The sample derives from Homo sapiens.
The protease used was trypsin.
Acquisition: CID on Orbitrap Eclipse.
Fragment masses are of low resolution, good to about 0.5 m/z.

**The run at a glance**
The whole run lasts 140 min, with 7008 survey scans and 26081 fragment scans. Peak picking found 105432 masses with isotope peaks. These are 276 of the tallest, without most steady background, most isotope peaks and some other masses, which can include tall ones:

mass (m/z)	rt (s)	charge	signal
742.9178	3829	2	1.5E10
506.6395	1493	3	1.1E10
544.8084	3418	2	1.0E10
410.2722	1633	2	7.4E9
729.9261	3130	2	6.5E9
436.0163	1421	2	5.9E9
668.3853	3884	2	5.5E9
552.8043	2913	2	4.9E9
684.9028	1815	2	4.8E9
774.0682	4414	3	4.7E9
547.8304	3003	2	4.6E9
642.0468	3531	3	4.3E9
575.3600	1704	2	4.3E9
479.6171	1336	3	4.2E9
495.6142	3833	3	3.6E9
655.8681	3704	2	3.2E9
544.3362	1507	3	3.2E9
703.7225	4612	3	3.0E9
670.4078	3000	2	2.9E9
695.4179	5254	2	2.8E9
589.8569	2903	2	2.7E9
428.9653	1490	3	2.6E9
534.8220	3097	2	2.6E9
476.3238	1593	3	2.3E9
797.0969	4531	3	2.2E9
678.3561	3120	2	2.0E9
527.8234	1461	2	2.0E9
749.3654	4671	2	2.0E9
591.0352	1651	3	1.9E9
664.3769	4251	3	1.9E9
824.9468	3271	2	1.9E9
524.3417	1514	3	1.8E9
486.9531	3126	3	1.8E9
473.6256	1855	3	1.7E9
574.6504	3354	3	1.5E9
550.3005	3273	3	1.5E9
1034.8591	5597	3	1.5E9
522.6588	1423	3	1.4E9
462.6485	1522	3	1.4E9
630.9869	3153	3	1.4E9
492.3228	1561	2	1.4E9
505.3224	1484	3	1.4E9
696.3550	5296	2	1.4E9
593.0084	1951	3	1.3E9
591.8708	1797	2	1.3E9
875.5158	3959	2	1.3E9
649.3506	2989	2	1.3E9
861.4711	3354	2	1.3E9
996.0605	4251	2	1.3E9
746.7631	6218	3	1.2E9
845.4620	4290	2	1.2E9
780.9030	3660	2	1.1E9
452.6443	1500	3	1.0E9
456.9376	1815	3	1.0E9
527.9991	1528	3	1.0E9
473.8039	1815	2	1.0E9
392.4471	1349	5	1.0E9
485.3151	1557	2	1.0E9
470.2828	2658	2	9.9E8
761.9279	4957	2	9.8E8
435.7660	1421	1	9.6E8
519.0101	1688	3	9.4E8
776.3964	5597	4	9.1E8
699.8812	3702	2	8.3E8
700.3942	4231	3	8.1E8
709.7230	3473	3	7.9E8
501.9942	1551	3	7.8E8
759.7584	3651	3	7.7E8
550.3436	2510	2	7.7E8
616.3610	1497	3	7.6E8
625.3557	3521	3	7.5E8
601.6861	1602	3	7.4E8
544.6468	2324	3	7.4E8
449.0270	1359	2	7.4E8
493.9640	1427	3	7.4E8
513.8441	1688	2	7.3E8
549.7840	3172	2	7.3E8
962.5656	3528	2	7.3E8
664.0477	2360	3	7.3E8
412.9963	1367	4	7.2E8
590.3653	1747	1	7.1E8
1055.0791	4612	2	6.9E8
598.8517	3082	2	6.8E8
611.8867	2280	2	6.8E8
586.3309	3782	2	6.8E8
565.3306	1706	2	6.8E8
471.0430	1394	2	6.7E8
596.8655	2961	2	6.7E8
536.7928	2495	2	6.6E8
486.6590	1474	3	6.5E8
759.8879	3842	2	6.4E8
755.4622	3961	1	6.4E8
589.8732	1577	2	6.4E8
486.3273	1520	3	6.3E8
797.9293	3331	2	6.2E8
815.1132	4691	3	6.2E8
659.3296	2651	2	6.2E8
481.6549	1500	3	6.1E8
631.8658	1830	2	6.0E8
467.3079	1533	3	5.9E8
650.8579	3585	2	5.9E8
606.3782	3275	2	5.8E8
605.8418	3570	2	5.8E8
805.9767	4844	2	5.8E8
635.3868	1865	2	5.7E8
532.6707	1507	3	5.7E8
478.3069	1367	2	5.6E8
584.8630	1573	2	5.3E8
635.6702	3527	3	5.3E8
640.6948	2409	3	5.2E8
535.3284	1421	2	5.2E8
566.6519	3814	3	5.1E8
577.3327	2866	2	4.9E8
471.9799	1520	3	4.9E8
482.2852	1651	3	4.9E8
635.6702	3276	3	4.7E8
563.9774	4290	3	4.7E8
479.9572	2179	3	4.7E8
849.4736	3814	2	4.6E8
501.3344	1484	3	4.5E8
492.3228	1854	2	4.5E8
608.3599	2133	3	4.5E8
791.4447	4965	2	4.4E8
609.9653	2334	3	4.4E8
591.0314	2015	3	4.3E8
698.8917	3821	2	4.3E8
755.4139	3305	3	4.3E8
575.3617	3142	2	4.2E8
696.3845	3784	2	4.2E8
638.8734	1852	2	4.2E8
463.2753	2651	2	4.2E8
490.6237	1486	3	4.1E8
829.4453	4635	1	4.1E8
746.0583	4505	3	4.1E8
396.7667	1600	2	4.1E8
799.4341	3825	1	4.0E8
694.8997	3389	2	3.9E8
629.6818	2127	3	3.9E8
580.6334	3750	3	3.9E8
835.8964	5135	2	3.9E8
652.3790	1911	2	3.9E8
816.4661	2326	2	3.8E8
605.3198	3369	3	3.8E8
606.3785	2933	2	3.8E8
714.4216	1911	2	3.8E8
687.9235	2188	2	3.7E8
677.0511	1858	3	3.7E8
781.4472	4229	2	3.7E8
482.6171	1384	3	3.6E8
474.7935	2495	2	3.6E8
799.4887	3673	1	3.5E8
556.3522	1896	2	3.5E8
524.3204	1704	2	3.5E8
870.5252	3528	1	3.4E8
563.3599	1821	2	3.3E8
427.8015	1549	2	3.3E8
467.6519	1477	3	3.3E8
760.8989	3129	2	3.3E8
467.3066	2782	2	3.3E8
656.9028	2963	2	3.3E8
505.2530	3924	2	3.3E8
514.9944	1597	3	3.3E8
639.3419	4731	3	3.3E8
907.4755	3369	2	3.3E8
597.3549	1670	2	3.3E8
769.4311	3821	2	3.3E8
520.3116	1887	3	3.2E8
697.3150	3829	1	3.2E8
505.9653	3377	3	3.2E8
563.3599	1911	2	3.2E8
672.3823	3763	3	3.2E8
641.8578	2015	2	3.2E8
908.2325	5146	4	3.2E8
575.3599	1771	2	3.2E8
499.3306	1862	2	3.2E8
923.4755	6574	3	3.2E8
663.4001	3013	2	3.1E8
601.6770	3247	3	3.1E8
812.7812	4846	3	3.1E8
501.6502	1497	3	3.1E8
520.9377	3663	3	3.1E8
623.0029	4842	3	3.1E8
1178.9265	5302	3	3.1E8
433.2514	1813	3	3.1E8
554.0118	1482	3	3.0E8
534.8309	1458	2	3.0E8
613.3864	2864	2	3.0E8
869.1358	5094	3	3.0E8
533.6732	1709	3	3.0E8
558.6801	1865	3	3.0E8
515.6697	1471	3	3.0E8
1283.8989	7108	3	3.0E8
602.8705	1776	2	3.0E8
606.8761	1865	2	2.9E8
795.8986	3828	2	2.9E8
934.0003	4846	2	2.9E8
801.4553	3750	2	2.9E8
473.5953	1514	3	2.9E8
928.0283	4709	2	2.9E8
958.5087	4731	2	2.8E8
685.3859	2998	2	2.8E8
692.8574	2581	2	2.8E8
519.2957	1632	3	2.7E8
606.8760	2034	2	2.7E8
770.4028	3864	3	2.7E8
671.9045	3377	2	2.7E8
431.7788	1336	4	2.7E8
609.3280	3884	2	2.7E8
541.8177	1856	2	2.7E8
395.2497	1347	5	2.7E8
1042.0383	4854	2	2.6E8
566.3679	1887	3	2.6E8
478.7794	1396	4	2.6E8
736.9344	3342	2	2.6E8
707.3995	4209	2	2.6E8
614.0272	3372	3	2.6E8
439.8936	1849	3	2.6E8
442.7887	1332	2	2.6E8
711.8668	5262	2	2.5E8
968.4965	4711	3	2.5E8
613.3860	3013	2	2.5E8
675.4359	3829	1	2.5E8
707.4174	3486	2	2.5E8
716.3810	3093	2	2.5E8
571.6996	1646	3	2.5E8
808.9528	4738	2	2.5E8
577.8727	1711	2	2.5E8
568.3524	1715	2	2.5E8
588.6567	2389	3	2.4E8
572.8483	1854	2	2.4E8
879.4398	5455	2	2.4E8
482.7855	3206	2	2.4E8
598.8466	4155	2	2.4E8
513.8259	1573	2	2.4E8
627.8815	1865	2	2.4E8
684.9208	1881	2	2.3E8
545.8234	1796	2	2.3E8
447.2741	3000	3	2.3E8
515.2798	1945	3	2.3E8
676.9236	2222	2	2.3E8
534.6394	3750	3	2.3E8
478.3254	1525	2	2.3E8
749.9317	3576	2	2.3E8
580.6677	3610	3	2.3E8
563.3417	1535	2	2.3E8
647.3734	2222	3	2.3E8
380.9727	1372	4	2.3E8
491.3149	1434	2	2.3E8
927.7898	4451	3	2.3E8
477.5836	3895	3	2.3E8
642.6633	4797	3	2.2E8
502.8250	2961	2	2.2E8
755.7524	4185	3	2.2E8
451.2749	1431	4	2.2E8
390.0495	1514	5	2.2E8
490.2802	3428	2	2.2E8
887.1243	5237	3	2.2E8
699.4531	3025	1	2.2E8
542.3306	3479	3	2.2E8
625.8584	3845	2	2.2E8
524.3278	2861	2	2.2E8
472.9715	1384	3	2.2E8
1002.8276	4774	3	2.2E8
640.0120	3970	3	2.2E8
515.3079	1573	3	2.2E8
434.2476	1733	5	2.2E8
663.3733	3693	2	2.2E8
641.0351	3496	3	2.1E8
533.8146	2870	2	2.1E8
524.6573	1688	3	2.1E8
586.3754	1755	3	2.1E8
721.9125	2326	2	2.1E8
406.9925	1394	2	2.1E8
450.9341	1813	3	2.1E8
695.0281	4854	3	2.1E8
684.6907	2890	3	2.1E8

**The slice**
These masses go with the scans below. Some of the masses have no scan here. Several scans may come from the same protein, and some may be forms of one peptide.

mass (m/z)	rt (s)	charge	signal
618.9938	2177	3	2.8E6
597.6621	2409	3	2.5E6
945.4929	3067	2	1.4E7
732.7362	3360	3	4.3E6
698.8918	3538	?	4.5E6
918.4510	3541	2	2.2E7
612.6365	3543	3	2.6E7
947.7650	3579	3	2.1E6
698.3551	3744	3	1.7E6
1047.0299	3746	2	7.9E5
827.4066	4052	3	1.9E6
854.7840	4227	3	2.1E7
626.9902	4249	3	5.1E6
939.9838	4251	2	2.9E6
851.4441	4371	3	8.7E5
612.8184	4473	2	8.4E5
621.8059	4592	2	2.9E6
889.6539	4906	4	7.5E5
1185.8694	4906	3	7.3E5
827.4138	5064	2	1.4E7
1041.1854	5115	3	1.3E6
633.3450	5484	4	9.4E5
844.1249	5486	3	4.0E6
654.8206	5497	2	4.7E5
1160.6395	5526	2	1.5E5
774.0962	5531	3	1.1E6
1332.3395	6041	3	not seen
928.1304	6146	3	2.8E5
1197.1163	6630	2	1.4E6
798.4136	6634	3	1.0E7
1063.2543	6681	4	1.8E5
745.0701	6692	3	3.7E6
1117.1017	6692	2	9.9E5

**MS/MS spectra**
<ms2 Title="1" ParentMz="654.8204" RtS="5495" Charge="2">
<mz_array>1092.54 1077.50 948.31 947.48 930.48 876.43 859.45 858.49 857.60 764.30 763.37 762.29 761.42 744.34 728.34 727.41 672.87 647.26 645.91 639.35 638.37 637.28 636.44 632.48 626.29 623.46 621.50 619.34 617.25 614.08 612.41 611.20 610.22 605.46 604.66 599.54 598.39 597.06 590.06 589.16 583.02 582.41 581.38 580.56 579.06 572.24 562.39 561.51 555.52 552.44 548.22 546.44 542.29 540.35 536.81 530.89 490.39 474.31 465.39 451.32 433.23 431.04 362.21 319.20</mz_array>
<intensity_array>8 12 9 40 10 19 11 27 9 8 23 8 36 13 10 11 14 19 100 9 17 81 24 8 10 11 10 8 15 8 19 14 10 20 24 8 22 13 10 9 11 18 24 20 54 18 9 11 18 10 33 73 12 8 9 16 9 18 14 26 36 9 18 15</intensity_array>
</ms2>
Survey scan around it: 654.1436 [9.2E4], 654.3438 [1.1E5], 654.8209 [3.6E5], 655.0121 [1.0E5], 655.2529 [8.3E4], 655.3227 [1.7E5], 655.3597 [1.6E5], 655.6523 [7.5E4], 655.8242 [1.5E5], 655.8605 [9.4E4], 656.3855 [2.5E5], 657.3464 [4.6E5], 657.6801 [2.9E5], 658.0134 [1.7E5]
Annotated peaks: y3 (319.20), y4 (433.23), b1 (465.39), b2-H2O (610.22), parent-H2O 2+ (645.91), b4-H2O (858.49), b4-H2O M+1 (859.45), b4 (876.43), b6 (1077.50)
Rank 1: [TMTpro]-C[Carbamidomethyl]YTFNSGR, probability 85% or [TMTpro]-QEQEEEGR, probability 5%
The fragments do not clearly separate these candidates.

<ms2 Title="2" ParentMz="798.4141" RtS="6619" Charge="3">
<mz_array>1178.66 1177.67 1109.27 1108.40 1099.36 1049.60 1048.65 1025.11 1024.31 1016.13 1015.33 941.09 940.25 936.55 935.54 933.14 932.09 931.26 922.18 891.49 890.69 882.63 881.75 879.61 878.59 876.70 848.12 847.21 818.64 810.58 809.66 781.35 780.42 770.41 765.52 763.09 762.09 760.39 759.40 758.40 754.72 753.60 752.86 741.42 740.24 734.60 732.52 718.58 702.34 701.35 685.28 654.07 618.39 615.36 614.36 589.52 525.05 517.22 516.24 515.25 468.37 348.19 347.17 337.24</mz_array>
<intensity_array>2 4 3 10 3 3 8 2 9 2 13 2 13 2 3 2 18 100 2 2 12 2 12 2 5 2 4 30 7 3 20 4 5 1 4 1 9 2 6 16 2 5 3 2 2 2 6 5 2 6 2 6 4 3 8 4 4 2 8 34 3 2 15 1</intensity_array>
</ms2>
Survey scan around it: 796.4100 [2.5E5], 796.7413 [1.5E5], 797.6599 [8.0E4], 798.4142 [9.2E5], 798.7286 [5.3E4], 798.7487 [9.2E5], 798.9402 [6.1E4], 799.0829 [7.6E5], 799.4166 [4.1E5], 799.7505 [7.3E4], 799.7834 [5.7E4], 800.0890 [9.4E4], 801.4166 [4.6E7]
Annotated peaks: y3 (347.17), y5 (515.25), y5 M+1 (516.24), y6 (614.36), y6 M+1 (615.36), y7 (701.35), y7 M+1 (702.34), b10 2+ (718.58), y8 (758.40), y8 M+1 (759.40), b11 2+ (762.09), b4 (765.52), b12-H2O 2+ (809.66), b12 2+ (818.64), b13 2+ (847.21), b5 (878.59), b5 M+1 (879.61), b14-H2O 2+ (881.75), b14 2+ (890.69), b15-H2O 2+ (931.26), b6 (935.54), b6 M+1 (936.55), b15 2+ (940.25), b17-H2O 2+ (1015.33), b17 2+ (1024.31), b7 (1048.65), b7 M+1 (1049.60), b19 2+ (1108.40), b8 (1177.67), b8 M+1 (1178.66)
Rank 1: [TMTpro]-FVDVLGLEEESLGSVPAPAC[Carbamidomethyl], probability 99%

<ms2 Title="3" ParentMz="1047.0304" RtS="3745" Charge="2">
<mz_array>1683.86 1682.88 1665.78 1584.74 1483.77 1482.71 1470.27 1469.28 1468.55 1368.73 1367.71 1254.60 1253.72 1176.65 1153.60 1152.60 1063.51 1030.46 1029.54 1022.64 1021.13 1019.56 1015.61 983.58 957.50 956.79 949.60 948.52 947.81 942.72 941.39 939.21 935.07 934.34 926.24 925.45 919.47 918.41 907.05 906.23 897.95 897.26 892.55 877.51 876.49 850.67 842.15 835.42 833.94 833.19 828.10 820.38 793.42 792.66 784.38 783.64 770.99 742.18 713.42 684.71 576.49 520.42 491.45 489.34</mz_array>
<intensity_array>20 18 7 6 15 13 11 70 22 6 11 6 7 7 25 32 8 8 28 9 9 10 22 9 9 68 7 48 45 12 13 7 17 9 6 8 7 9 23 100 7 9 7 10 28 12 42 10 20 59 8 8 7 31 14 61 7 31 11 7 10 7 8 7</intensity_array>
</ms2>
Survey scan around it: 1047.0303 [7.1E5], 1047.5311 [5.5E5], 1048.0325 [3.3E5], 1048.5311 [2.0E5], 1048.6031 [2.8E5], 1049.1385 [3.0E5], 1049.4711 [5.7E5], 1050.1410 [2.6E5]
Annotated peaks: b2 (489.34), b3 (576.49), b4 (713.42), b10 2+ (742.18), b11 2+ (792.66), b12 2+ (842.15), b5 (876.49), b5 M+1 (877.51), b13 2+ (906.23), y8 (941.39), b14 2+ (956.79), b7 (1152.60), b7 M+1 (1153.60), b8 (1253.72), b8 M+1 (1254.60), b9 (1367.71), b9 M+1 (1368.73), b10 (1482.71), b10 M+1 (1483.77), b12-NH3 (1665.78), b12 (1682.88), b12 M+1 (1683.86)
Rank 1: [TMTpro]-IASHYYITNDTVQTY, probability 99%

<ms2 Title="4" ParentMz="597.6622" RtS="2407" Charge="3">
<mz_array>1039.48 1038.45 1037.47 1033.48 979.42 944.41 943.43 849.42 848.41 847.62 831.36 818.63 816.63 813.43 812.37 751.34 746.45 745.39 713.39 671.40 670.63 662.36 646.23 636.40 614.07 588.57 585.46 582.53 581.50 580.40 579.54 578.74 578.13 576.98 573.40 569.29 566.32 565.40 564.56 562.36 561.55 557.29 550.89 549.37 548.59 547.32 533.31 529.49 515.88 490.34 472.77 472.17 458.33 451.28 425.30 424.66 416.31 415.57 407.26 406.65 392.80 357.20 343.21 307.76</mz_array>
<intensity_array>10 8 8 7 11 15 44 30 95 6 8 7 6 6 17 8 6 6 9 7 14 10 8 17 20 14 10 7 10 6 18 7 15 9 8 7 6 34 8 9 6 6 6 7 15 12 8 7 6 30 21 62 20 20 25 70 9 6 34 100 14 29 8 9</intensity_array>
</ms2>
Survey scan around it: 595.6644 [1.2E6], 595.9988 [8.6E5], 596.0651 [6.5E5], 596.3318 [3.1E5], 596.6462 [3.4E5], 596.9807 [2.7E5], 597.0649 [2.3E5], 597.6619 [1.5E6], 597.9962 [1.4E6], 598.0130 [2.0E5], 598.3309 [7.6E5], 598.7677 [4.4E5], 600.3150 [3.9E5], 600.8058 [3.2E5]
Annotated peaks: b3 2+ (307.76), b4 2+ (357.20), b5 2+ (406.65), y5 2+ (424.66), y1 (451.28), b6 2+ (472.17), y6 2+ (490.34), y2-H2O (547.32), b2 (557.29), y2 (565.40), y2 M+1 (566.32), b8-H2O 2+ (569.29), b8 2+ (578.13), y3 (636.40), b10 2+ (670.63), b4 (713.39), y4 (751.34), b5 (812.37), b5 M+1 (813.43), y5-NH3 (831.36), y5 (848.41), y5 M+1 (849.42), b6 (943.43), b6 M+1 (944.41), y6 (979.42)
Rank 1: [TMTpro]-N[Deamidated]HGVVMPDANK[TMTpro], probability 98%

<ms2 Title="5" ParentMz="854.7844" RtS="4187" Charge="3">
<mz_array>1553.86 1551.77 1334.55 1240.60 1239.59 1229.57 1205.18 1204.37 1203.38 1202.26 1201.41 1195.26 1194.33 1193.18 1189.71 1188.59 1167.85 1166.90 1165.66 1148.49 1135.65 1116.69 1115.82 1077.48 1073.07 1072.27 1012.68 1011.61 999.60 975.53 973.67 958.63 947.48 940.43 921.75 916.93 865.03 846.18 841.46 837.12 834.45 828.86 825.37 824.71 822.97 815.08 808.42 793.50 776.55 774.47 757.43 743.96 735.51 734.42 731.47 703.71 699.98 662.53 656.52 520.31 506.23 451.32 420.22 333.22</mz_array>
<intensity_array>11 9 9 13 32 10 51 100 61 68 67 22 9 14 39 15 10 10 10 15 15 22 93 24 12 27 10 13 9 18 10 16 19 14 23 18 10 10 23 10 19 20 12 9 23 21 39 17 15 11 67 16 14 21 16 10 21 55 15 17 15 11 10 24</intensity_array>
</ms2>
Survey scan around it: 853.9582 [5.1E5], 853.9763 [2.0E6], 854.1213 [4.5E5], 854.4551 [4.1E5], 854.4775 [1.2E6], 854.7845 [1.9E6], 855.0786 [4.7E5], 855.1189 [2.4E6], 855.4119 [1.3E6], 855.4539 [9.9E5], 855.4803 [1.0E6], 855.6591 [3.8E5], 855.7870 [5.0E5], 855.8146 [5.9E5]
Annotated peaks: y3 (333.22), b1 (420.22), b6 2+ (662.53), b7 2+ (743.96), b4 (776.55), b8 2+ (808.42), y7 (834.45), b9 2+ (865.03), b10 2+ (921.75), y8 (947.48), y13 2+ (958.63), y15 2+ (1072.27), b13 2+ (1115.82), y10 (1239.59), y10 M+1 (1240.60)
Rank 1: [TMTpro]-N[Deamidated]LNEK[TMTpro]DYELLC[Carbamidomethyl]LDGTR, probability 85% or [TMTpro]-NLN[Deamidated]EK[TMTpro]DYELLC[Carbamidomethyl]LDGTR, probability 15%
The peaks do not settle the modification site.

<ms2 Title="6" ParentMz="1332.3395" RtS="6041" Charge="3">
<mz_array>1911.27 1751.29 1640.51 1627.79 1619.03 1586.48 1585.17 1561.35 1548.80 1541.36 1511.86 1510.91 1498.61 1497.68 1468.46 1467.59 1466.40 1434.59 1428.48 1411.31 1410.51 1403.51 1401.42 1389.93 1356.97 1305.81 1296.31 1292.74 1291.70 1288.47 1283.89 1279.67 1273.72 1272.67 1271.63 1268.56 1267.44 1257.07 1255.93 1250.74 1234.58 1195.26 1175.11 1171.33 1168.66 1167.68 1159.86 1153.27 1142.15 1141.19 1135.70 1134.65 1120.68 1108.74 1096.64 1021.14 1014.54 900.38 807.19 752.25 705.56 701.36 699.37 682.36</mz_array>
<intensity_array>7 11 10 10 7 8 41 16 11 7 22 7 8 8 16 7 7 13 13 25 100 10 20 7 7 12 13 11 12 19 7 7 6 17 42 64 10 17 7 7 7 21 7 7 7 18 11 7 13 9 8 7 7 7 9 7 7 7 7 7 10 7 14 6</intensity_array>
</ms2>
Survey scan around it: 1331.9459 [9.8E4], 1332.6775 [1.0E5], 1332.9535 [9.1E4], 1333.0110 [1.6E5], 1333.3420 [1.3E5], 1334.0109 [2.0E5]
Annotated peaks: b6-NH3 (682.36), b6 (699.37), y5 (701.36), y14 2+ (807.19), b18 2+ (1134.65), y18 2+ (1159.86), y19 2+ (1195.26), b32-H2O 3+ (1268.56), y11 (1271.63), y11 M+1 (1272.67), y21 2+ (1288.47), y23-H2O 2+ (1401.42), b12-NH3 (1403.51), y23 2+ (1410.51), b25-H2O 2+ (1466.40), y13 (1497.68), y13 M+1 (1498.61), y25 2+ (1541.36), y26 2+ (1585.17), b32 2+ (1911.27)
Rank 1: [Acetyl]-STIQNLQSFDPFADATK[TMTpro]GDDLLPAGTEDYIHIR, probability 99%

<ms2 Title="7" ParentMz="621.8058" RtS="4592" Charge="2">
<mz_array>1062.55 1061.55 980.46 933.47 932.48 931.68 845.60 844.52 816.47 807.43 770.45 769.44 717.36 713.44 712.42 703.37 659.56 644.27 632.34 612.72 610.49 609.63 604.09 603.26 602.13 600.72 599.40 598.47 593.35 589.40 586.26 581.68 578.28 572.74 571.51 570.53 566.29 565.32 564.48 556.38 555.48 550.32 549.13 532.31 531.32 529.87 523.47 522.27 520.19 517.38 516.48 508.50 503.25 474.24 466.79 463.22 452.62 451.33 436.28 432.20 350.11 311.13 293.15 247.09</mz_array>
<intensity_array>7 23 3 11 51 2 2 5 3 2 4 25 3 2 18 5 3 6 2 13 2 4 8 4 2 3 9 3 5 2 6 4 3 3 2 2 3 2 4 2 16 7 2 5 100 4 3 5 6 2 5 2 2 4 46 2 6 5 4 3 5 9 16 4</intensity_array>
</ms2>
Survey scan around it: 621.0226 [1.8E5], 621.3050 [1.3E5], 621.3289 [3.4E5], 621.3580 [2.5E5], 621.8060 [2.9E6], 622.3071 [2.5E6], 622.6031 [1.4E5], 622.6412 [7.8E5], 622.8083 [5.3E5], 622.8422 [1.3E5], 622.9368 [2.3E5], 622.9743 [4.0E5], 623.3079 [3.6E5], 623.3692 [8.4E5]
Annotated peaks: y2-H2O (293.15), y2 (311.13), b1 (436.28), y3 (474.24), y4 (531.32), y4 M+1 (532.31), b2 (599.40), parent-H2O 2+ (612.72), y5 (644.27), b3 (712.42), b3 M+1 (713.44), b4 (769.44), b4 M+1 (770.45), y6 (807.43), b5 (932.48), b5 M+1 (933.47), b6 (1061.55), b6 M+1 (1062.55)
Rank 1: [TMTpro]-MYLGYEY, probability 99%

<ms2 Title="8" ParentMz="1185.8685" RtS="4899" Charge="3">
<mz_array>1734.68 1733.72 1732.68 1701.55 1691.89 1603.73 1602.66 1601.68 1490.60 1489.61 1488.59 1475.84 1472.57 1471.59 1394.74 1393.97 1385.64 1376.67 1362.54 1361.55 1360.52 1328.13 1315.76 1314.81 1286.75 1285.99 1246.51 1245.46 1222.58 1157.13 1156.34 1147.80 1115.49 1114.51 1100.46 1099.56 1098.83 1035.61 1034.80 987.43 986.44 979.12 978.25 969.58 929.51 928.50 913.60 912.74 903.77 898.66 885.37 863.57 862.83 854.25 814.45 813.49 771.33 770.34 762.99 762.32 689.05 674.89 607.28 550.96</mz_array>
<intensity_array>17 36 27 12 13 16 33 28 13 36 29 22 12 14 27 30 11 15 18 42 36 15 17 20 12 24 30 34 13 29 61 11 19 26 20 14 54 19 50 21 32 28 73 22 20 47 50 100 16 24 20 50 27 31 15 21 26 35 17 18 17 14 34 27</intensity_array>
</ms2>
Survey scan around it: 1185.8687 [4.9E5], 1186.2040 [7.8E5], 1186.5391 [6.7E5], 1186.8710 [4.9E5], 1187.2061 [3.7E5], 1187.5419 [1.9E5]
Annotated peaks: b8 2+ (550.96), y5 (607.28), b10 2+ (689.05), b11 2+ (762.32), y6 (770.34), b5 (813.49), b13 2+ (862.83), y7 (885.37), b14 2+ (912.74), b6 (928.50), b6 M+1 (929.51), b15 2+ (978.25), y8 (986.44), y8 M+1 (987.43), b16 2+ (1034.80), b17 2+ (1098.83), b8 (1100.46), y9 (1114.51), y9 M+1 (1115.49), b18 2+ (1156.34), y10 (1245.46), y10 M+1 (1246.51), y21 2+ or b20 2+ (1285.99), y22 2+ (1314.81), y11 (1360.52), b10 (1376.67), b22 2+ (1393.97), y12-NH3 (1471.59), y12-NH3 M+1 (1472.57), y12 (1488.59), y13 (1601.68), y13 M+1 (1602.66), y14 (1732.68)
Rank 1: [TMTpro]-VSQGHN[Deamidated]GDLYFSNVMLQDMQTDYSC[Carbamidomethyl]NAR, probability 85% or none of these, probability 15%

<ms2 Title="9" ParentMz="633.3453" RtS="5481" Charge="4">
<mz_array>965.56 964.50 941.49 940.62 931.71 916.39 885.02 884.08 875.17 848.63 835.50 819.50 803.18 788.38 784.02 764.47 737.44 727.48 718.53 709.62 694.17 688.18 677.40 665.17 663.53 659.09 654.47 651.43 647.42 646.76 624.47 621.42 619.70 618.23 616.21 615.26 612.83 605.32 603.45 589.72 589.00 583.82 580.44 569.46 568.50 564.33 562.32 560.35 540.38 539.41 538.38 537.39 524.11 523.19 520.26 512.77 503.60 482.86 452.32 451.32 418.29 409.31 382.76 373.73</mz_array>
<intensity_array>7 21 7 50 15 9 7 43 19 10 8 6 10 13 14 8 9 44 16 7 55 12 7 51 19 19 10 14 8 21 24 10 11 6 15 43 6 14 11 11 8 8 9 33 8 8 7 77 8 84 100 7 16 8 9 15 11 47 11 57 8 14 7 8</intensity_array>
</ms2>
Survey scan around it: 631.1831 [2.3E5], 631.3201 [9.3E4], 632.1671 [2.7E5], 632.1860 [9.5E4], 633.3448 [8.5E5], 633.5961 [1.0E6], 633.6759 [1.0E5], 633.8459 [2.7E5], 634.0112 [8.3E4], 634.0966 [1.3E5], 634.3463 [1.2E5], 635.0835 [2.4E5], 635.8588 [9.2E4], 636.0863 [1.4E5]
Annotated peaks: y1 (451.32), y1 M+1 (452.32), y2 (538.38), y7 2+ (562.32), b2 (564.33), b8 2+ (603.45), y8 2+ (619.70), b9 2+ (646.76), y3 (651.43), y9 2+ (663.53), b3 (677.40), y10 2+ (727.48), y11 2+ (784.02), b12 2+ (819.50), b5 (835.50), y12 2+ (848.63), y13 2+ or b13 2+ (884.08), b14-H2O 2+ (931.71), b14 2+ (940.62), b6 (964.50), b6 M+1 (965.56)
Rank 1: [TMTpro]-MQLSAELQSDTEEILSK[TMTpro], probability 99%

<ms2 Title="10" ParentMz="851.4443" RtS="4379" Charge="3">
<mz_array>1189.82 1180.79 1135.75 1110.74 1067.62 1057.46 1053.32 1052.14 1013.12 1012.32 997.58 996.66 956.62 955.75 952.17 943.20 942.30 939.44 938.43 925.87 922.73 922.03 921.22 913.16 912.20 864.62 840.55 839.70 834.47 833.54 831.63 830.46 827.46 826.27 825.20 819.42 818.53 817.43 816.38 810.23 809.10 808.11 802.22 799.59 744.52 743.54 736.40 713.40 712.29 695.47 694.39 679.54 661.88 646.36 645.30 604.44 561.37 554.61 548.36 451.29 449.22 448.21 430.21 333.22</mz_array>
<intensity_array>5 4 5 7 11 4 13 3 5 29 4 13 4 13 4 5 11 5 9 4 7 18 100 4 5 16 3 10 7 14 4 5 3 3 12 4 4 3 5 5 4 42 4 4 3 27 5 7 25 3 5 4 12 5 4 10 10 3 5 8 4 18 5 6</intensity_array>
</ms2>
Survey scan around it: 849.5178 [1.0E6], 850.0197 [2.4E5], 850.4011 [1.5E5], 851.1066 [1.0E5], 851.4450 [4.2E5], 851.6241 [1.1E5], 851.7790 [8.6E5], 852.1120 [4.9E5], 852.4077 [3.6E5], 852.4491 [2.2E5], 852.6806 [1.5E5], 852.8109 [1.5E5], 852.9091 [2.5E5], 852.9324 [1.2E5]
Compared with scan 5, the neutral mass is about 10.02 Da lighter. The peaks in common include that scan's b7 2+, b8 2+, b9 2+ and y3. Moved by the same mass, divided by the ion's charge: that scan's b13 2+ to 1110.74.
Annotated peaks: y3 (333.22), y4-H2O (430.21), y4 (448.21), y4 M+1 (449.22), y5 (561.37), b5 2+ (604.44), b3 (646.36), b6 2+ (661.88), y6 (712.29), y6 M+1 (713.40), b7 2+ (743.54), b8 2+ (808.11), b9 2+ (864.62), b10 2+ (921.22), y8 (938.43), y8 M+1 (939.44), b11 2+ (996.66), b12 2+ (1053.32), y15 2+ or y9 (1067.62), b13 2+ (1110.74)
Rank 1: [TMTpro]-NLNEK[TMTpro]DYELLC[Trioxidation]LDGTR, probability 90%

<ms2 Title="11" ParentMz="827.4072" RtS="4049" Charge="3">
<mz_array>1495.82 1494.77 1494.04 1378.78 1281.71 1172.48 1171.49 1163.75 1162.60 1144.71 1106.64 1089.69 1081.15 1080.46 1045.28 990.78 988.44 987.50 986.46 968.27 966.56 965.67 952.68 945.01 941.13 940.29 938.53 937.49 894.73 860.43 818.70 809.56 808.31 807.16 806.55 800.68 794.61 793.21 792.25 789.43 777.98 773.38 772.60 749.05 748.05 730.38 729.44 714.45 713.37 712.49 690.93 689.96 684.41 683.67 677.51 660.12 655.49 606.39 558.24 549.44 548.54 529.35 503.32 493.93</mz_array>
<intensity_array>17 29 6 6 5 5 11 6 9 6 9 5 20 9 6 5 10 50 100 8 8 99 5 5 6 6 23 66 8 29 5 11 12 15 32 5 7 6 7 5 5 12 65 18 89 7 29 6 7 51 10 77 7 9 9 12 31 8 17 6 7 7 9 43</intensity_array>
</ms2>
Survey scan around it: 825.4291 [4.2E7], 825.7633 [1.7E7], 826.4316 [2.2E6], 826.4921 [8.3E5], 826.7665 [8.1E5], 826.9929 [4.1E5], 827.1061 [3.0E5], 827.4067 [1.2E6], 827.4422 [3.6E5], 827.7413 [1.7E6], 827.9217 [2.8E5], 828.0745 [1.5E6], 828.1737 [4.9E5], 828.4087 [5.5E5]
Annotated peaks: y8 2+ (493.93), y4 (503.32), y9 2+ (529.35), y10 2+ (558.24), b8 2+ (655.49), y12 2+ (660.12), b3 (677.51), b9 2+ (683.67), b10 2+ (712.49), y6 (729.44), y6 M+1 (730.38), b11 2+ (748.05), y14 2+ (772.60), b5 (937.49), b5 M+1 (938.53), y8 (986.46), y8 M+1 (987.50), b17-H2O 2+ (1080.46), b17 2+ (1089.69), b7 (1162.60), b7 M+1 (1163.75), y11 (1171.49), y11 M+1 (1172.48), a8 (1281.71), b11 (1494.77), b11 M+1 (1495.82)
Rank 1: [TMTpro]-MIQMEPQFGGAPC[Carbamidomethyl]PETVQR, probability 99%

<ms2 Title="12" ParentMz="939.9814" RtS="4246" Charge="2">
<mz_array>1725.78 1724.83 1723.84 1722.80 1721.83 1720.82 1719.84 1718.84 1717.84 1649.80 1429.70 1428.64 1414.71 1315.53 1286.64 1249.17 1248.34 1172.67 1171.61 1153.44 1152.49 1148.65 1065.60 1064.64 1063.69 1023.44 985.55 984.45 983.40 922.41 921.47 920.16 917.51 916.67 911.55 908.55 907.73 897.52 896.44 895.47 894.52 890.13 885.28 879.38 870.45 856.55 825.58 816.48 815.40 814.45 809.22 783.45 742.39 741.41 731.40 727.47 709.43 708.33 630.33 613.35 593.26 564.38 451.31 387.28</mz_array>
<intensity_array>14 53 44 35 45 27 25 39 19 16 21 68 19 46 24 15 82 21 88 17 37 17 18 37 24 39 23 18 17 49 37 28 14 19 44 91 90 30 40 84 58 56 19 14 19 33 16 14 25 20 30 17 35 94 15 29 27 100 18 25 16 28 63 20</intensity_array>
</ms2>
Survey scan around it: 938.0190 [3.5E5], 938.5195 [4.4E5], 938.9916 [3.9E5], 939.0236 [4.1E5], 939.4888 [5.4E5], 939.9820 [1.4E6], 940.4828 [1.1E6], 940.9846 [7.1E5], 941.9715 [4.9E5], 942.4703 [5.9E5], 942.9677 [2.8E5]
Annotated peaks: y1 (451.31), y2 (564.38), b3 (593.26), b4 (708.33), y3 (727.47), y4 (856.55), b5 (894.52), y5 (985.55), b6 (1023.44), b7 (1152.49), b7 M+1 (1153.44), y6 (1171.61), y6 M+1 (1172.67), y7 (1286.64), b8 (1315.53), y9 (1414.71), b9 (1428.64), b9 M+1 (1429.70)
Rank 1: [TMTpro]-C[Carbamidomethyl]GADWEEYIK[TMTpro], probability 99%

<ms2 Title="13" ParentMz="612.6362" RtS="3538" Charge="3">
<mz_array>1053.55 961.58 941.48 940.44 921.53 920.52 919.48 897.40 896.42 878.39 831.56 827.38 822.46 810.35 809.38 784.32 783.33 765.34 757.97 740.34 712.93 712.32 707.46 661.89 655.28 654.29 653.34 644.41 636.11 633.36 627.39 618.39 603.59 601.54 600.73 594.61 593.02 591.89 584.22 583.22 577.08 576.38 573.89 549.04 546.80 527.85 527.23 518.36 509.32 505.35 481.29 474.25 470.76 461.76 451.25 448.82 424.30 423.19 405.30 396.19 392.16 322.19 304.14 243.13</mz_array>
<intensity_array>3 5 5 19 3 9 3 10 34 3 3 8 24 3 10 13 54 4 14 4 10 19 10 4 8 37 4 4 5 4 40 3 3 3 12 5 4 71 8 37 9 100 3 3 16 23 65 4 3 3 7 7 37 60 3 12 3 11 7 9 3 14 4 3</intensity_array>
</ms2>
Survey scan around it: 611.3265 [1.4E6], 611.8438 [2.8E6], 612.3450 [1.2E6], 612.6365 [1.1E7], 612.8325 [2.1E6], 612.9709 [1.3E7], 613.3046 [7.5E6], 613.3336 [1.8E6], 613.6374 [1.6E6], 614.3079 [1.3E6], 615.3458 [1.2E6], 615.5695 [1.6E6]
Annotated peaks: y2-H2O (304.14), y2 (322.19), y6 2+ (392.16), y3-H2O (405.30), y3 (423.19), y3 M+1 (424.30), y7 2+ (448.82), b6-H2O 2+ (461.76), b6 2+ (470.76), y8 2+ (505.35), b7-H2O 2+ (518.36), b7 2+ (527.23), y4 (583.22), y4 M+1 (584.22), b8 2+ (591.89), b9-H2O 2+ (618.39), b9 2+ (627.39), b3 (653.34), y5 (654.29), y5 M+1 (655.28), b10 2+ (707.46), a4 (712.32), b4 (740.34), b11 2+ (757.97), y6-H2O (765.34), y6 (783.33), y6 M+1 (784.32), b5-H2O (809.38), b5-H2O M+1 (810.35), b12-H2O 2+ (822.46), b5 (827.38), b12 2+ (831.56), y7-H2O (878.39), y7 (896.42), y7 M+1 (897.40), b6 (940.44), b6 M+1 (941.48), b7 (1053.55)
Rank 1: [TMTpro]-C[Carbamidomethyl]STSSLLEAC[Carbamidomethyl]TFR, probability 99%

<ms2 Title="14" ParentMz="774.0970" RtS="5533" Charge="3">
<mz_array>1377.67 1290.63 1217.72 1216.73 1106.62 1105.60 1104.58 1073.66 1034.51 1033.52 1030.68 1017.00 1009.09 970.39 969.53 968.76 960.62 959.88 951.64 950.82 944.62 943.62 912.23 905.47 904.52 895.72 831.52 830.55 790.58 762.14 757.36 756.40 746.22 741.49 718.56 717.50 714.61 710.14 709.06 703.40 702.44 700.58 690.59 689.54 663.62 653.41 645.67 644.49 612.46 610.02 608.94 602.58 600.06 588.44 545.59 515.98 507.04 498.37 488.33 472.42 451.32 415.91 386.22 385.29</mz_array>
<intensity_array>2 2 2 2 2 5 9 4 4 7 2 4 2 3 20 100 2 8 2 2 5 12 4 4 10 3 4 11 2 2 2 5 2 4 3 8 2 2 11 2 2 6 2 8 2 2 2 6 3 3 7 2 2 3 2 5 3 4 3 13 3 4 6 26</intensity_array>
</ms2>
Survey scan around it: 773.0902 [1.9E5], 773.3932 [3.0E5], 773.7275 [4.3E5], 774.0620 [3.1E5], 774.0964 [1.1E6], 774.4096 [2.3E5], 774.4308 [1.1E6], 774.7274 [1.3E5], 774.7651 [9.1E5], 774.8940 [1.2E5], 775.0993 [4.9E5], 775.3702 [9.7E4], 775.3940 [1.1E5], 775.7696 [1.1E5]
Annotated peaks: y3 (385.29), y3 M+1 (386.22), b6 2+ (472.42), y4 (498.37), b9 2+ (608.94), y5 (612.46), b10 2+ (644.49), b11 2+ (709.06), b4 (717.50), b4 M+1 (718.56), y6 (741.49), b5 (830.55), b5 M+1 (831.52), y7 (904.52), y7 M+1 (905.47), b6 (943.62), b6 M+1 (944.62), b15 2+ (968.76), b7 (1030.68), y8 (1033.52), y8 M+1 (1034.51), b17 2+ (1073.66), y9 (1104.58), y9 M+1 (1105.60), b9 (1216.73), b9 M+1 (1217.72), y11 (1290.63), y12 (1377.67)
Rank 1: [TMTpro]-GLIEIISN[Deamidated]AAEYENIPIR, probability 95%

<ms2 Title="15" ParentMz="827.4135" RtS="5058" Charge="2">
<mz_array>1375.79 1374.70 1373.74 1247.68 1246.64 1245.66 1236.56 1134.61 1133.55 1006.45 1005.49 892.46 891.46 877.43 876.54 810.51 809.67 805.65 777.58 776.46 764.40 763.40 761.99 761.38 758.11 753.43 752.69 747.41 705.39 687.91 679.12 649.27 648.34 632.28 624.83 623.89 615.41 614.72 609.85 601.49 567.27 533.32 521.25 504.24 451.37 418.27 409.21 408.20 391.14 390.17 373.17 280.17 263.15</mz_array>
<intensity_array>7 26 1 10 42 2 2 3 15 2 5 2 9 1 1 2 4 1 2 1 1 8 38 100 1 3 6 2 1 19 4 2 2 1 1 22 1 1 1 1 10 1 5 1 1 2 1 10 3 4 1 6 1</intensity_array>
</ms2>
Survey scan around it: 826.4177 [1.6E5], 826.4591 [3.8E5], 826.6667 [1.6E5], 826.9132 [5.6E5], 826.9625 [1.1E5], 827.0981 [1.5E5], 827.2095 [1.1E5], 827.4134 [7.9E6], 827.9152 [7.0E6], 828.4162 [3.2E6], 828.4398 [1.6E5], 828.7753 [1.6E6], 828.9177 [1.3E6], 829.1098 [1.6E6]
Annotated peaks: y2 (280.17), y3 (408.20), y3 M+1 (409.21), b1 (418.27), y4 (521.25), b3 (648.34), y5 (649.27), b4 (705.39), y6 (763.40), y6 M+1 (764.40), b5 (891.46), b5 M+1 (892.46), b6 (1005.49), b7 (1133.55), b7 M+1 (1134.61), y10 (1236.56), b8 (1246.64), b8 M+1 (1247.68), b9 (1374.70), b9 M+1 (1375.79)
Rank 1: [TMTpro]-LDDGWNQIQFN, probability 99%

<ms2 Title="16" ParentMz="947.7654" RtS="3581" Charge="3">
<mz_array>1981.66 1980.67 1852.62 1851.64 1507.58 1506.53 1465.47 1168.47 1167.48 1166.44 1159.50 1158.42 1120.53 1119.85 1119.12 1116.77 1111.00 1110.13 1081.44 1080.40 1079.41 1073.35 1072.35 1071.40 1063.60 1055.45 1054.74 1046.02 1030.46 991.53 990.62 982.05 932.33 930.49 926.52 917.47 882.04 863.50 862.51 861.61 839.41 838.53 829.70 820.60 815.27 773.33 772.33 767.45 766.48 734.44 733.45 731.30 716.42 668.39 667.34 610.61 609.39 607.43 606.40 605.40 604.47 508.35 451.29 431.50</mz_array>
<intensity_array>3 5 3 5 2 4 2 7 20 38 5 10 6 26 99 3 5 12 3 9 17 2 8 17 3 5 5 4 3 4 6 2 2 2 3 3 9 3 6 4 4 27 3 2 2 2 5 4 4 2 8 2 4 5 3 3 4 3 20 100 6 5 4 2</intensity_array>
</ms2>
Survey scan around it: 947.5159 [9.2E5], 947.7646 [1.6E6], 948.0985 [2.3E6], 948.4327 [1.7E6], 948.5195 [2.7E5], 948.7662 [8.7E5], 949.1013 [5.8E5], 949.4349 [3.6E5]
Annotated peaks: y1 (451.29), y2 (508.35), y3 (605.40), y3 M+1 (606.40), y9 2+ (668.39), y4-NH3 (716.42), y4 (733.45), y4 M+1 (734.44), b3 (772.33), b3 M+1 (773.33), y13 2+ (838.53), y5 (861.61), y14 2+ (882.04), b13-H2O 2+ (917.47), b13 2+ (926.52), b4 (932.33), y6 (990.62), y6 M+1 (991.53), b15-H2O 2+ (1046.02), b5 (1079.41), b5 M+1 (1080.40), b16-H2O 2+ (1110.13), b16 2+ (1119.12), b17-H2O 2+ (1158.42), b6 (1166.44), b10 (1506.53), b10 M+1 (1507.58), b13 (1851.64), b13 M+1 (1852.62), b14 (1980.67), b14 M+1 (1981.66)
Rank 1: [TMTpro]-C[Carbamidomethyl]C[Carbamidomethyl]FC[Carbamidomethyl]FSPGGEDTEEQQPGK[TMTpro], probability 99%

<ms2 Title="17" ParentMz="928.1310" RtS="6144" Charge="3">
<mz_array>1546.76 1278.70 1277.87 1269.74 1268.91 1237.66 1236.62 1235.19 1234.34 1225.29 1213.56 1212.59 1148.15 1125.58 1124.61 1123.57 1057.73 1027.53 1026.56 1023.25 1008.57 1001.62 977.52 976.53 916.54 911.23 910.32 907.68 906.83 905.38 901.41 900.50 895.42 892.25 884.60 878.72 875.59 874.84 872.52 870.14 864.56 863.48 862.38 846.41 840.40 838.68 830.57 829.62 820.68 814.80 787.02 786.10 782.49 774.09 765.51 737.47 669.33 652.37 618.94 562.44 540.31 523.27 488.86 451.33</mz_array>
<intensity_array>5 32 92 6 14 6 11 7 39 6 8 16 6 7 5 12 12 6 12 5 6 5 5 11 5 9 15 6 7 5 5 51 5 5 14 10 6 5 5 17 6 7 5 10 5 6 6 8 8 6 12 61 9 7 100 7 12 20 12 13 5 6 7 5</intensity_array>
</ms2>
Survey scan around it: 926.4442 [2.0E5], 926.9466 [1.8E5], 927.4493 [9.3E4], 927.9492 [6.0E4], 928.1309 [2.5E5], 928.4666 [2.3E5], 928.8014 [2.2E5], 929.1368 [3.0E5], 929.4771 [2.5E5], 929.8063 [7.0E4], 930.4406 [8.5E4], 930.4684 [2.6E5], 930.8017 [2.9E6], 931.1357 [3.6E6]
Annotated peaks: y5 (540.31), b7 2+ (562.44), b8 2+ (618.94), y6 (669.33), y14 2+ (774.09), y7 (782.49), b11 2+ (786.10), b12-H2O 2+ (820.68), b12 2+ (829.62), b5-NH3 (846.41), b5 (863.48), b13-H2O 2+ (870.14), b6 (976.53), b6 M+1 (977.52), y9-H2O (1008.57), y9 (1026.56), y9 M+1 (1027.53), b16 2+ (1057.73), b7 (1123.57), b7 M+1 (1124.61), y10 (1125.58), y11 (1212.59), y11 M+1 (1213.56), b19 2+ (1234.34), b8 (1236.62), b8 M+1 (1237.66), b20 2+ (1277.87), y14 (1546.76)
Rank 1: [TMTpro]-QDSIDLFLGNYSVDELESHSPL, probability 99%

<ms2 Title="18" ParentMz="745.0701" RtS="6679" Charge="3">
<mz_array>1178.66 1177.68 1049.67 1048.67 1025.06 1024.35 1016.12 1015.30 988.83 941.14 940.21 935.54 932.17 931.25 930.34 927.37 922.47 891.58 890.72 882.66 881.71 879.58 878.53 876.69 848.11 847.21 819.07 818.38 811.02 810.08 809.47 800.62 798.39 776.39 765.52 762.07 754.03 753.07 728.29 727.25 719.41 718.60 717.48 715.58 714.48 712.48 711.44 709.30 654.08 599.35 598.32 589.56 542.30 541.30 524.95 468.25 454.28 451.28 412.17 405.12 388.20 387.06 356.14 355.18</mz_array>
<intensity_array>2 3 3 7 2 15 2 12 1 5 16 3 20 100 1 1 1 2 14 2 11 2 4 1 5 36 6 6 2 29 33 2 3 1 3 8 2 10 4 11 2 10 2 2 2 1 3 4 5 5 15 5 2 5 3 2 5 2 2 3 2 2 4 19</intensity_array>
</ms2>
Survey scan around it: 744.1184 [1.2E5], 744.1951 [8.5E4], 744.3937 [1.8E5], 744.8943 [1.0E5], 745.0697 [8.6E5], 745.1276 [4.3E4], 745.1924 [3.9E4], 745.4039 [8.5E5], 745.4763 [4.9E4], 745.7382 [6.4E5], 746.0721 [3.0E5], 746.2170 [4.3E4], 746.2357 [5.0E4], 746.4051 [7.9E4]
Against scan 2, this peptide measures about 160.03 Da lighter. The peaks in common include scan 2's b8, b10 2+, b11 2+, b12 2+, b13 2+, b14 2+, b15 2+ and b17 2+. Shifted by that mass: scan 2's y5 to 355.18 (y4 here), y6 to 454.28 (y5 here), y7 to 541.30 (y6 here), y8 to 598.32 (y7 here).
Annotated peaks: y4 (355.18), y4 M+1 (356.14), y5 (454.28), y6 (541.30), y6 M+1 (542.30), y7 (598.32), y7 M+1 (599.35), y8 (711.44), y8 M+1 (712.48), b10 2+ (718.60), b11-H2O 2+ (753.07), b11 2+ (762.07), b4 (765.52), y9 (798.39), b12-H2O 2+ (809.47), b12 2+ (818.38), b13 2+ (847.21), b5 (878.53), b5 M+1 (879.58), b14-H2O 2+ (881.71), b14 2+ (890.72), b15-H2O 2+ (931.25), b6 (935.54), b15 2+ (940.21), b17-H2O 2+ (1015.30), b17 2+ (1024.35), b7 (1048.67), b7 M+1 (1049.67), b8 (1177.68), b8 M+1 (1178.66)
Rank 1: [TMTpro]-FVDVLGLEEESLGSVPAPA, probability 90%

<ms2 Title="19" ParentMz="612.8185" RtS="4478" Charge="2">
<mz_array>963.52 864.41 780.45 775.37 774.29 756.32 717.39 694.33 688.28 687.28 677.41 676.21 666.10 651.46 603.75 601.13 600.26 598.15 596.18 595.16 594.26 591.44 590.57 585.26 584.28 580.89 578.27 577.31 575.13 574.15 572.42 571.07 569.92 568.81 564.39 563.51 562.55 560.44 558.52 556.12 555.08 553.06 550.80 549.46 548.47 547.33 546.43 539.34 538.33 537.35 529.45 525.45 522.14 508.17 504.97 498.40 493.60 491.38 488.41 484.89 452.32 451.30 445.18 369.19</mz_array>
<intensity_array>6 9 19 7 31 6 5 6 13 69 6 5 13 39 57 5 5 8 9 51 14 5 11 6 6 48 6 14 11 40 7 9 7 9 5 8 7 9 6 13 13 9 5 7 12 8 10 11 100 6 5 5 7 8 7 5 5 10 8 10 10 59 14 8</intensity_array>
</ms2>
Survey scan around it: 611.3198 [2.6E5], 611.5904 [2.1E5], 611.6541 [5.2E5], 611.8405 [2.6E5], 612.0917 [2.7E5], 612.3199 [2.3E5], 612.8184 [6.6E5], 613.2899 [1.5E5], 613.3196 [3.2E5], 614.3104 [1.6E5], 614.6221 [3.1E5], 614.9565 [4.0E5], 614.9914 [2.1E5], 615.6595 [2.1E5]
Annotated peaks: no ion series assigned
Rank 1: none found

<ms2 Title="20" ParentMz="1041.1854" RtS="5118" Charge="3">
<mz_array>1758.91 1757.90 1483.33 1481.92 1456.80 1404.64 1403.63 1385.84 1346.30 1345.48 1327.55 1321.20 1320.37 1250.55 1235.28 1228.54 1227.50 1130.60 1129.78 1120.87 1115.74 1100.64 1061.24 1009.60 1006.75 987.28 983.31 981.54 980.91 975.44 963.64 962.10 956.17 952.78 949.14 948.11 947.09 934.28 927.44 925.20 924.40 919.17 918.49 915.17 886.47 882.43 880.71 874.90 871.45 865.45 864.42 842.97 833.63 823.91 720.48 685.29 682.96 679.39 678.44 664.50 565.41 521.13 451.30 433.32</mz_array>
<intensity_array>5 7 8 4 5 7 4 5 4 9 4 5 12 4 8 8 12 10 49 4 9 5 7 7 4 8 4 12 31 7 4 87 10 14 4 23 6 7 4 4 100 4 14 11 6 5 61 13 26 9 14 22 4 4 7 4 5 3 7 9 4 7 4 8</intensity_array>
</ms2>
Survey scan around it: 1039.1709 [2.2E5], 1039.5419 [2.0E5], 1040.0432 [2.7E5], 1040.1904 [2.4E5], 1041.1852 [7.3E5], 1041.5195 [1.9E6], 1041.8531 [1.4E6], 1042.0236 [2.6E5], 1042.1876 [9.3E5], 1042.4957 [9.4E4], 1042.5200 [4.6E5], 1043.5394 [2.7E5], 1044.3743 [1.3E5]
Annotated peaks: b1 (433.32), b9 2+ (664.50), y12 2+ (682.96), y14 2+ (833.63), b19 3+ (842.97), y8 (864.42), y8 M+1 (865.45), b20 3+ (880.71), b5 (886.47), b21 3+ (924.40), b13 2+ (948.11), b22 3+ (962.10), b23 3+ (980.91), b15 2+ (1061.24), b7 (1100.64), b16 2+ (1129.78), y11 (1227.50), y11 M+1 (1228.54), b18 2+ (1235.28), b20 2+ (1320.37), y23 2+ (1345.48), b21 2+ (1385.84), b10 (1456.80), b12 (1757.90), b12 M+1 (1758.91)
Rank 1: [TMTpro]-QPNLETINLEWDHPEHPNGIMIGY, probability 99%

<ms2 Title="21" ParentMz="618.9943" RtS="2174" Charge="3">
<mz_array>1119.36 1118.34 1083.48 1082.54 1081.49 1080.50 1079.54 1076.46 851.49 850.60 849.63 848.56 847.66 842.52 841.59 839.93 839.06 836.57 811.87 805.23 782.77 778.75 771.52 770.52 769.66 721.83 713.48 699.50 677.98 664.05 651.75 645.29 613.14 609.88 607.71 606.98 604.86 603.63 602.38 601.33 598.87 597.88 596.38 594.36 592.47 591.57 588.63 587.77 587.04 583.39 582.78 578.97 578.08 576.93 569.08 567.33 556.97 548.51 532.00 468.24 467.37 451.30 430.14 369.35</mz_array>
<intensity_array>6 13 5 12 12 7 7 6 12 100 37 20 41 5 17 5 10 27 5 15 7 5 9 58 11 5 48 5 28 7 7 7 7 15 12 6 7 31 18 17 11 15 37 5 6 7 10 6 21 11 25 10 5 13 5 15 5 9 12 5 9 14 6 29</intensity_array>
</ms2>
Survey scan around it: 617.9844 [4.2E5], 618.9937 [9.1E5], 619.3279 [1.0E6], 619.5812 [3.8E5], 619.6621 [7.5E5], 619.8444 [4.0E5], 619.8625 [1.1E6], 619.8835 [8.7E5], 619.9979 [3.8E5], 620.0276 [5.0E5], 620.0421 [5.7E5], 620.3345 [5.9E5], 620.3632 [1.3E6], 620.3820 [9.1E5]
Annotated peaks: b1 2+ (369.35), y3 (430.14), b3 2+ (467.37), b4 2+ (532.00), b5 2+ (596.38), parent-H2O 3+ (613.14), b6 2+ (677.98), b7 2+ (713.48), b8 2+ (770.52), b9-H2O 2+ (841.59), b9 2+ (850.60), y9 (1118.34), y9 M+1 (1119.36)
Rank 1: [TMTpro]-K[TMTpro]PVEEYANC[Carbamidomethyl]H, probability 99%

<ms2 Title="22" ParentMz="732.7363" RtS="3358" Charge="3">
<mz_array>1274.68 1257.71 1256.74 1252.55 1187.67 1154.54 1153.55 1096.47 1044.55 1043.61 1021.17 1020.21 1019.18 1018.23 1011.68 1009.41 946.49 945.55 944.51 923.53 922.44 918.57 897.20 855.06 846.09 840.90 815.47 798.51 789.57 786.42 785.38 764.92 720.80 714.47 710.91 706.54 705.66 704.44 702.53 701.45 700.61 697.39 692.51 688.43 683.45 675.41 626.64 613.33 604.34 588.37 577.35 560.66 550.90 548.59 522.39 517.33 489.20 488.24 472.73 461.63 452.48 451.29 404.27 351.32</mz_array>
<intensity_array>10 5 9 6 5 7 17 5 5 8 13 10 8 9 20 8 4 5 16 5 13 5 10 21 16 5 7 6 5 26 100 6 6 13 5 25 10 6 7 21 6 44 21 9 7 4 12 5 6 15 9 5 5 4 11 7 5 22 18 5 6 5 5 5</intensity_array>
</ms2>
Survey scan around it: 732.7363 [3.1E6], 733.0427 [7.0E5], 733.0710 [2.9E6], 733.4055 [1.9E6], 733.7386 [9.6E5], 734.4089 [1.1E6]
Annotated peaks: b1 (404.27), b6 2+ (472.73), y4 (488.24), y4 M+1 (489.20), b2 (517.33), b7 2+ (522.39), y11 2+ (577.35), b3 (588.37), y12 2+ (626.64), b4-H2O (683.45), y6 (688.43), b11-H2O 2+ (697.39), b4 (701.45), b4 M+1 (702.53), b11 2+ (706.54), y7 (785.38), y7 M+1 (786.42), b5 (815.47), b14-H2O 2+ (846.09), b14 2+ (855.06), y17 2+ (897.20), y8 (922.44), y8 M+1 (923.53), b6 (944.51), b6 M+1 (945.55), y9 (1009.41), b17 2+ (1011.68), b7 (1043.61), b7 M+1 (1044.55), y10 (1096.47), y11 (1153.55), y11 M+1 (1154.54), b9 (1187.67), y12 (1252.55), b10 (1274.68)
Rank 1: [TMTpro]-VIAINEVGSSHPSLPSER, probability 99%

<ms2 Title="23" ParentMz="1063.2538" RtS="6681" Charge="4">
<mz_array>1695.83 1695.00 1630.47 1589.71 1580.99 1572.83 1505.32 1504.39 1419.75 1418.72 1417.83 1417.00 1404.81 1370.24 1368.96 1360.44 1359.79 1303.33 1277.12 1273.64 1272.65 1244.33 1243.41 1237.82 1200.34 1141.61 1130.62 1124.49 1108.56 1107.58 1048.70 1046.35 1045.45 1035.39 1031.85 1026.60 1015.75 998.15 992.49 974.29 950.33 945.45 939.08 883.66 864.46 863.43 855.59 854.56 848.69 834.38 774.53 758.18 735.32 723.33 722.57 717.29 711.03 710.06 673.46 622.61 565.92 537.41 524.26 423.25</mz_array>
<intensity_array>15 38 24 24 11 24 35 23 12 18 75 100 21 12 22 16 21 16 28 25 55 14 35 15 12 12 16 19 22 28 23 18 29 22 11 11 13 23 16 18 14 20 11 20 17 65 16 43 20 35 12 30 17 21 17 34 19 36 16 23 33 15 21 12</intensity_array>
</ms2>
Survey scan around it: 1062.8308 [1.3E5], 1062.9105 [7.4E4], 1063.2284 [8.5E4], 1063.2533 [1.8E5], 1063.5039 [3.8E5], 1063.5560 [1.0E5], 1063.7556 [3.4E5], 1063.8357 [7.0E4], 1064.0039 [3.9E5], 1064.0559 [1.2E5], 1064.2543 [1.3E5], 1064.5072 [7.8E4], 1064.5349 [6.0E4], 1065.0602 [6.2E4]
Annotated peaks: y4 (423.25), y5 (524.26), b9 2+ (565.92), b4 (673.46), y13 2+ (710.06), b5 (774.53), y8 (863.43), y8 M+1 (864.46), b7 (945.45), y9 (992.49), y10 (1107.58), y10 M+1 (1108.56), b9 (1130.62), y22 2+ (1303.33), y23 2+ (1368.96), b23 2+ (1417.00), y26 2+ (1504.39)
Rank 1: [TMTpro]-ALALTGNQGIEAAMDWLM[Oxidation]EHEDDPDVDEPLETPLGH, probability 55% or [TMTpro]-ALALTGNQGIEAAM[Oxidation]DWLMEHEDDPDVDEPLETPLGH, probability 35%
The peaks do not settle the modification site.

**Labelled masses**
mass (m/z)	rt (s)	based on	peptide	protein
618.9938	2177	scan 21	[TMTpro]-K[TMTpro]PVEEYANC[Carbamidomethyl]H	TF
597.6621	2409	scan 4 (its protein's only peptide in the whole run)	[TMTpro]-N[Deamidated]HGVVMPDANK[TMTpro]	ALDH6A1 (rests on one peptide)
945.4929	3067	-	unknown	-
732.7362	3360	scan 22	[TMTpro]-VIAINEVGSSHPSLPSER	NFASC
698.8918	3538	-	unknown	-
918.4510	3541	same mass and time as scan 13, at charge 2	[TMTpro]-C[Carbamidomethyl]STSSLLEAC[Carbamidomethyl]TFR	TF
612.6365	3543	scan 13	[TMTpro]-C[Carbamidomethyl]STSSLLEAC[Carbamidomethyl]TFR	TF
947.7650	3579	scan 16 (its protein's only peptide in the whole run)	[TMTpro]-C[Carbamidomethyl]C[Carbamidomethyl]FC[Carbamidomethyl]FSPGGEDTEEQQPGK[TMTpro]	SERINC5 (rests on one peptide)
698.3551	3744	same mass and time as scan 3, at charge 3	[TMTpro]-IASHYYITNDTVQTY	SNRNP200
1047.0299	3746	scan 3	[TMTpro]-IASHYYITNDTVQTY	SNRNP200
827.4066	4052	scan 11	[TMTpro]-MIQMEPQFGGAPC[Carbamidomethyl]PETVQR	SPON1
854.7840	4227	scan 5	[TMTpro]-N[Deamidated]LNEK[TMTpro]DYELLC[Carbamidomethyl]LDGTR (site uncertain)	TF
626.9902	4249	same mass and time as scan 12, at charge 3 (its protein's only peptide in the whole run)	[TMTpro]-C[Carbamidomethyl]GADWEEYIK[TMTpro]	ARMT1 (rests on one peptide)
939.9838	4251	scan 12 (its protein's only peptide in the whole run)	[TMTpro]-C[Carbamidomethyl]GADWEEYIK[TMTpro]	ARMT1 (rests on one peptide)
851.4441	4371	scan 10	[TMTpro]-NLNEK[TMTpro]DYELLC[Trioxidation]LDGTR	TF
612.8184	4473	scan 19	unknown	-
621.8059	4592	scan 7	[TMTpro]-MYLGYEY	TF
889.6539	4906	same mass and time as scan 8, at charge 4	[TMTpro]-VSQGHN[Deamidated]GDLYFSNVMLQDMQTDYSC[Carbamidomethyl]NAR	NFASC
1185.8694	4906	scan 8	[TMTpro]-VSQGHN[Deamidated]GDLYFSNVMLQDMQTDYSC[Carbamidomethyl]NAR	NFASC
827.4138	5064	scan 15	[TMTpro]-LDDGWNQIQFN	CFAP20
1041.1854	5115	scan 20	[TMTpro]-QPNLETINLEWDHPEHPNGIMIGY	NFASC
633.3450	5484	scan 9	[TMTpro]-MQLSAELQSDTEEILSK[TMTpro]	SNRNP200
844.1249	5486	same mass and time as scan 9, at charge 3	[TMTpro]-MQLSAELQSDTEEILSK[TMTpro]	SNRNP200
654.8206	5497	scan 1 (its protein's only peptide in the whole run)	[TMTpro]-C[Carbamidomethyl]YTFNSGR	ASIC1 (rests on one peptide)
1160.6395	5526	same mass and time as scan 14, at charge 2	[TMTpro]-GLIEIISN[Deamidated]AAEYENIPIR	SNRNP200
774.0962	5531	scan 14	[TMTpro]-GLIEIISN[Deamidated]AAEYENIPIR	SNRNP200
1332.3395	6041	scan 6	[Acetyl]-STIQNLQSFDPFADATK[TMTpro]GDDLLPAGTEDYIHIR	EIF1B
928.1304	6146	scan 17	[TMTpro]-QDSIDLFLGNYSVDELESHSPL	SACM1L
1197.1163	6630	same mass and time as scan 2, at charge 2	[TMTpro]-FVDVLGLEEESLGSVPAPAC[Carbamidomethyl]	UCHL1
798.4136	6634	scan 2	[TMTpro]-FVDVLGLEEESLGSVPAPAC[Carbamidomethyl]	UCHL1
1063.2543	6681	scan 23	[TMTpro]-ALALTGNQGIEAAMDWLM[Oxidation]EHEDDPDVDEPLETPLGH (site uncertain)	UBXN1
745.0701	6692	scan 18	[TMTpro]-FVDVLGLEEESLGSVPAPA	UCHL1
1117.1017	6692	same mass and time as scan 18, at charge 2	[TMTpro]-FVDVLGLEEESLGSVPAPA	UCHL1

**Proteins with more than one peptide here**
- Scans 2 and 18: 2 peptides of Ubiquitin carboxyl-terminal hydrolase isozyme L1 (UCHL1, P09936). These scans cover residues 28-47 of its 223 residues.
- Scans 3, 9 and 14: 3 peptides of U5 small nuclear ribonucleoprotein 200 kDa helicase (SNRNP200, O75643). These scans cover residues 987-1001, 1844-1861 and 1902-1918 of its 2136 residues.
- Scans 5, 7, 10, 13 and 21: 4 peptides of Serotransferrin (TF, P02787). These scans cover residues 332-338, 572-597 and 684-696 of its 698 residues.
- Scans 8, 20 and 22: 3 peptides of Neurofascin (NFASC, O94856). These scans cover residues 189-216, 702-719 and 942-965 of its 1347 residues.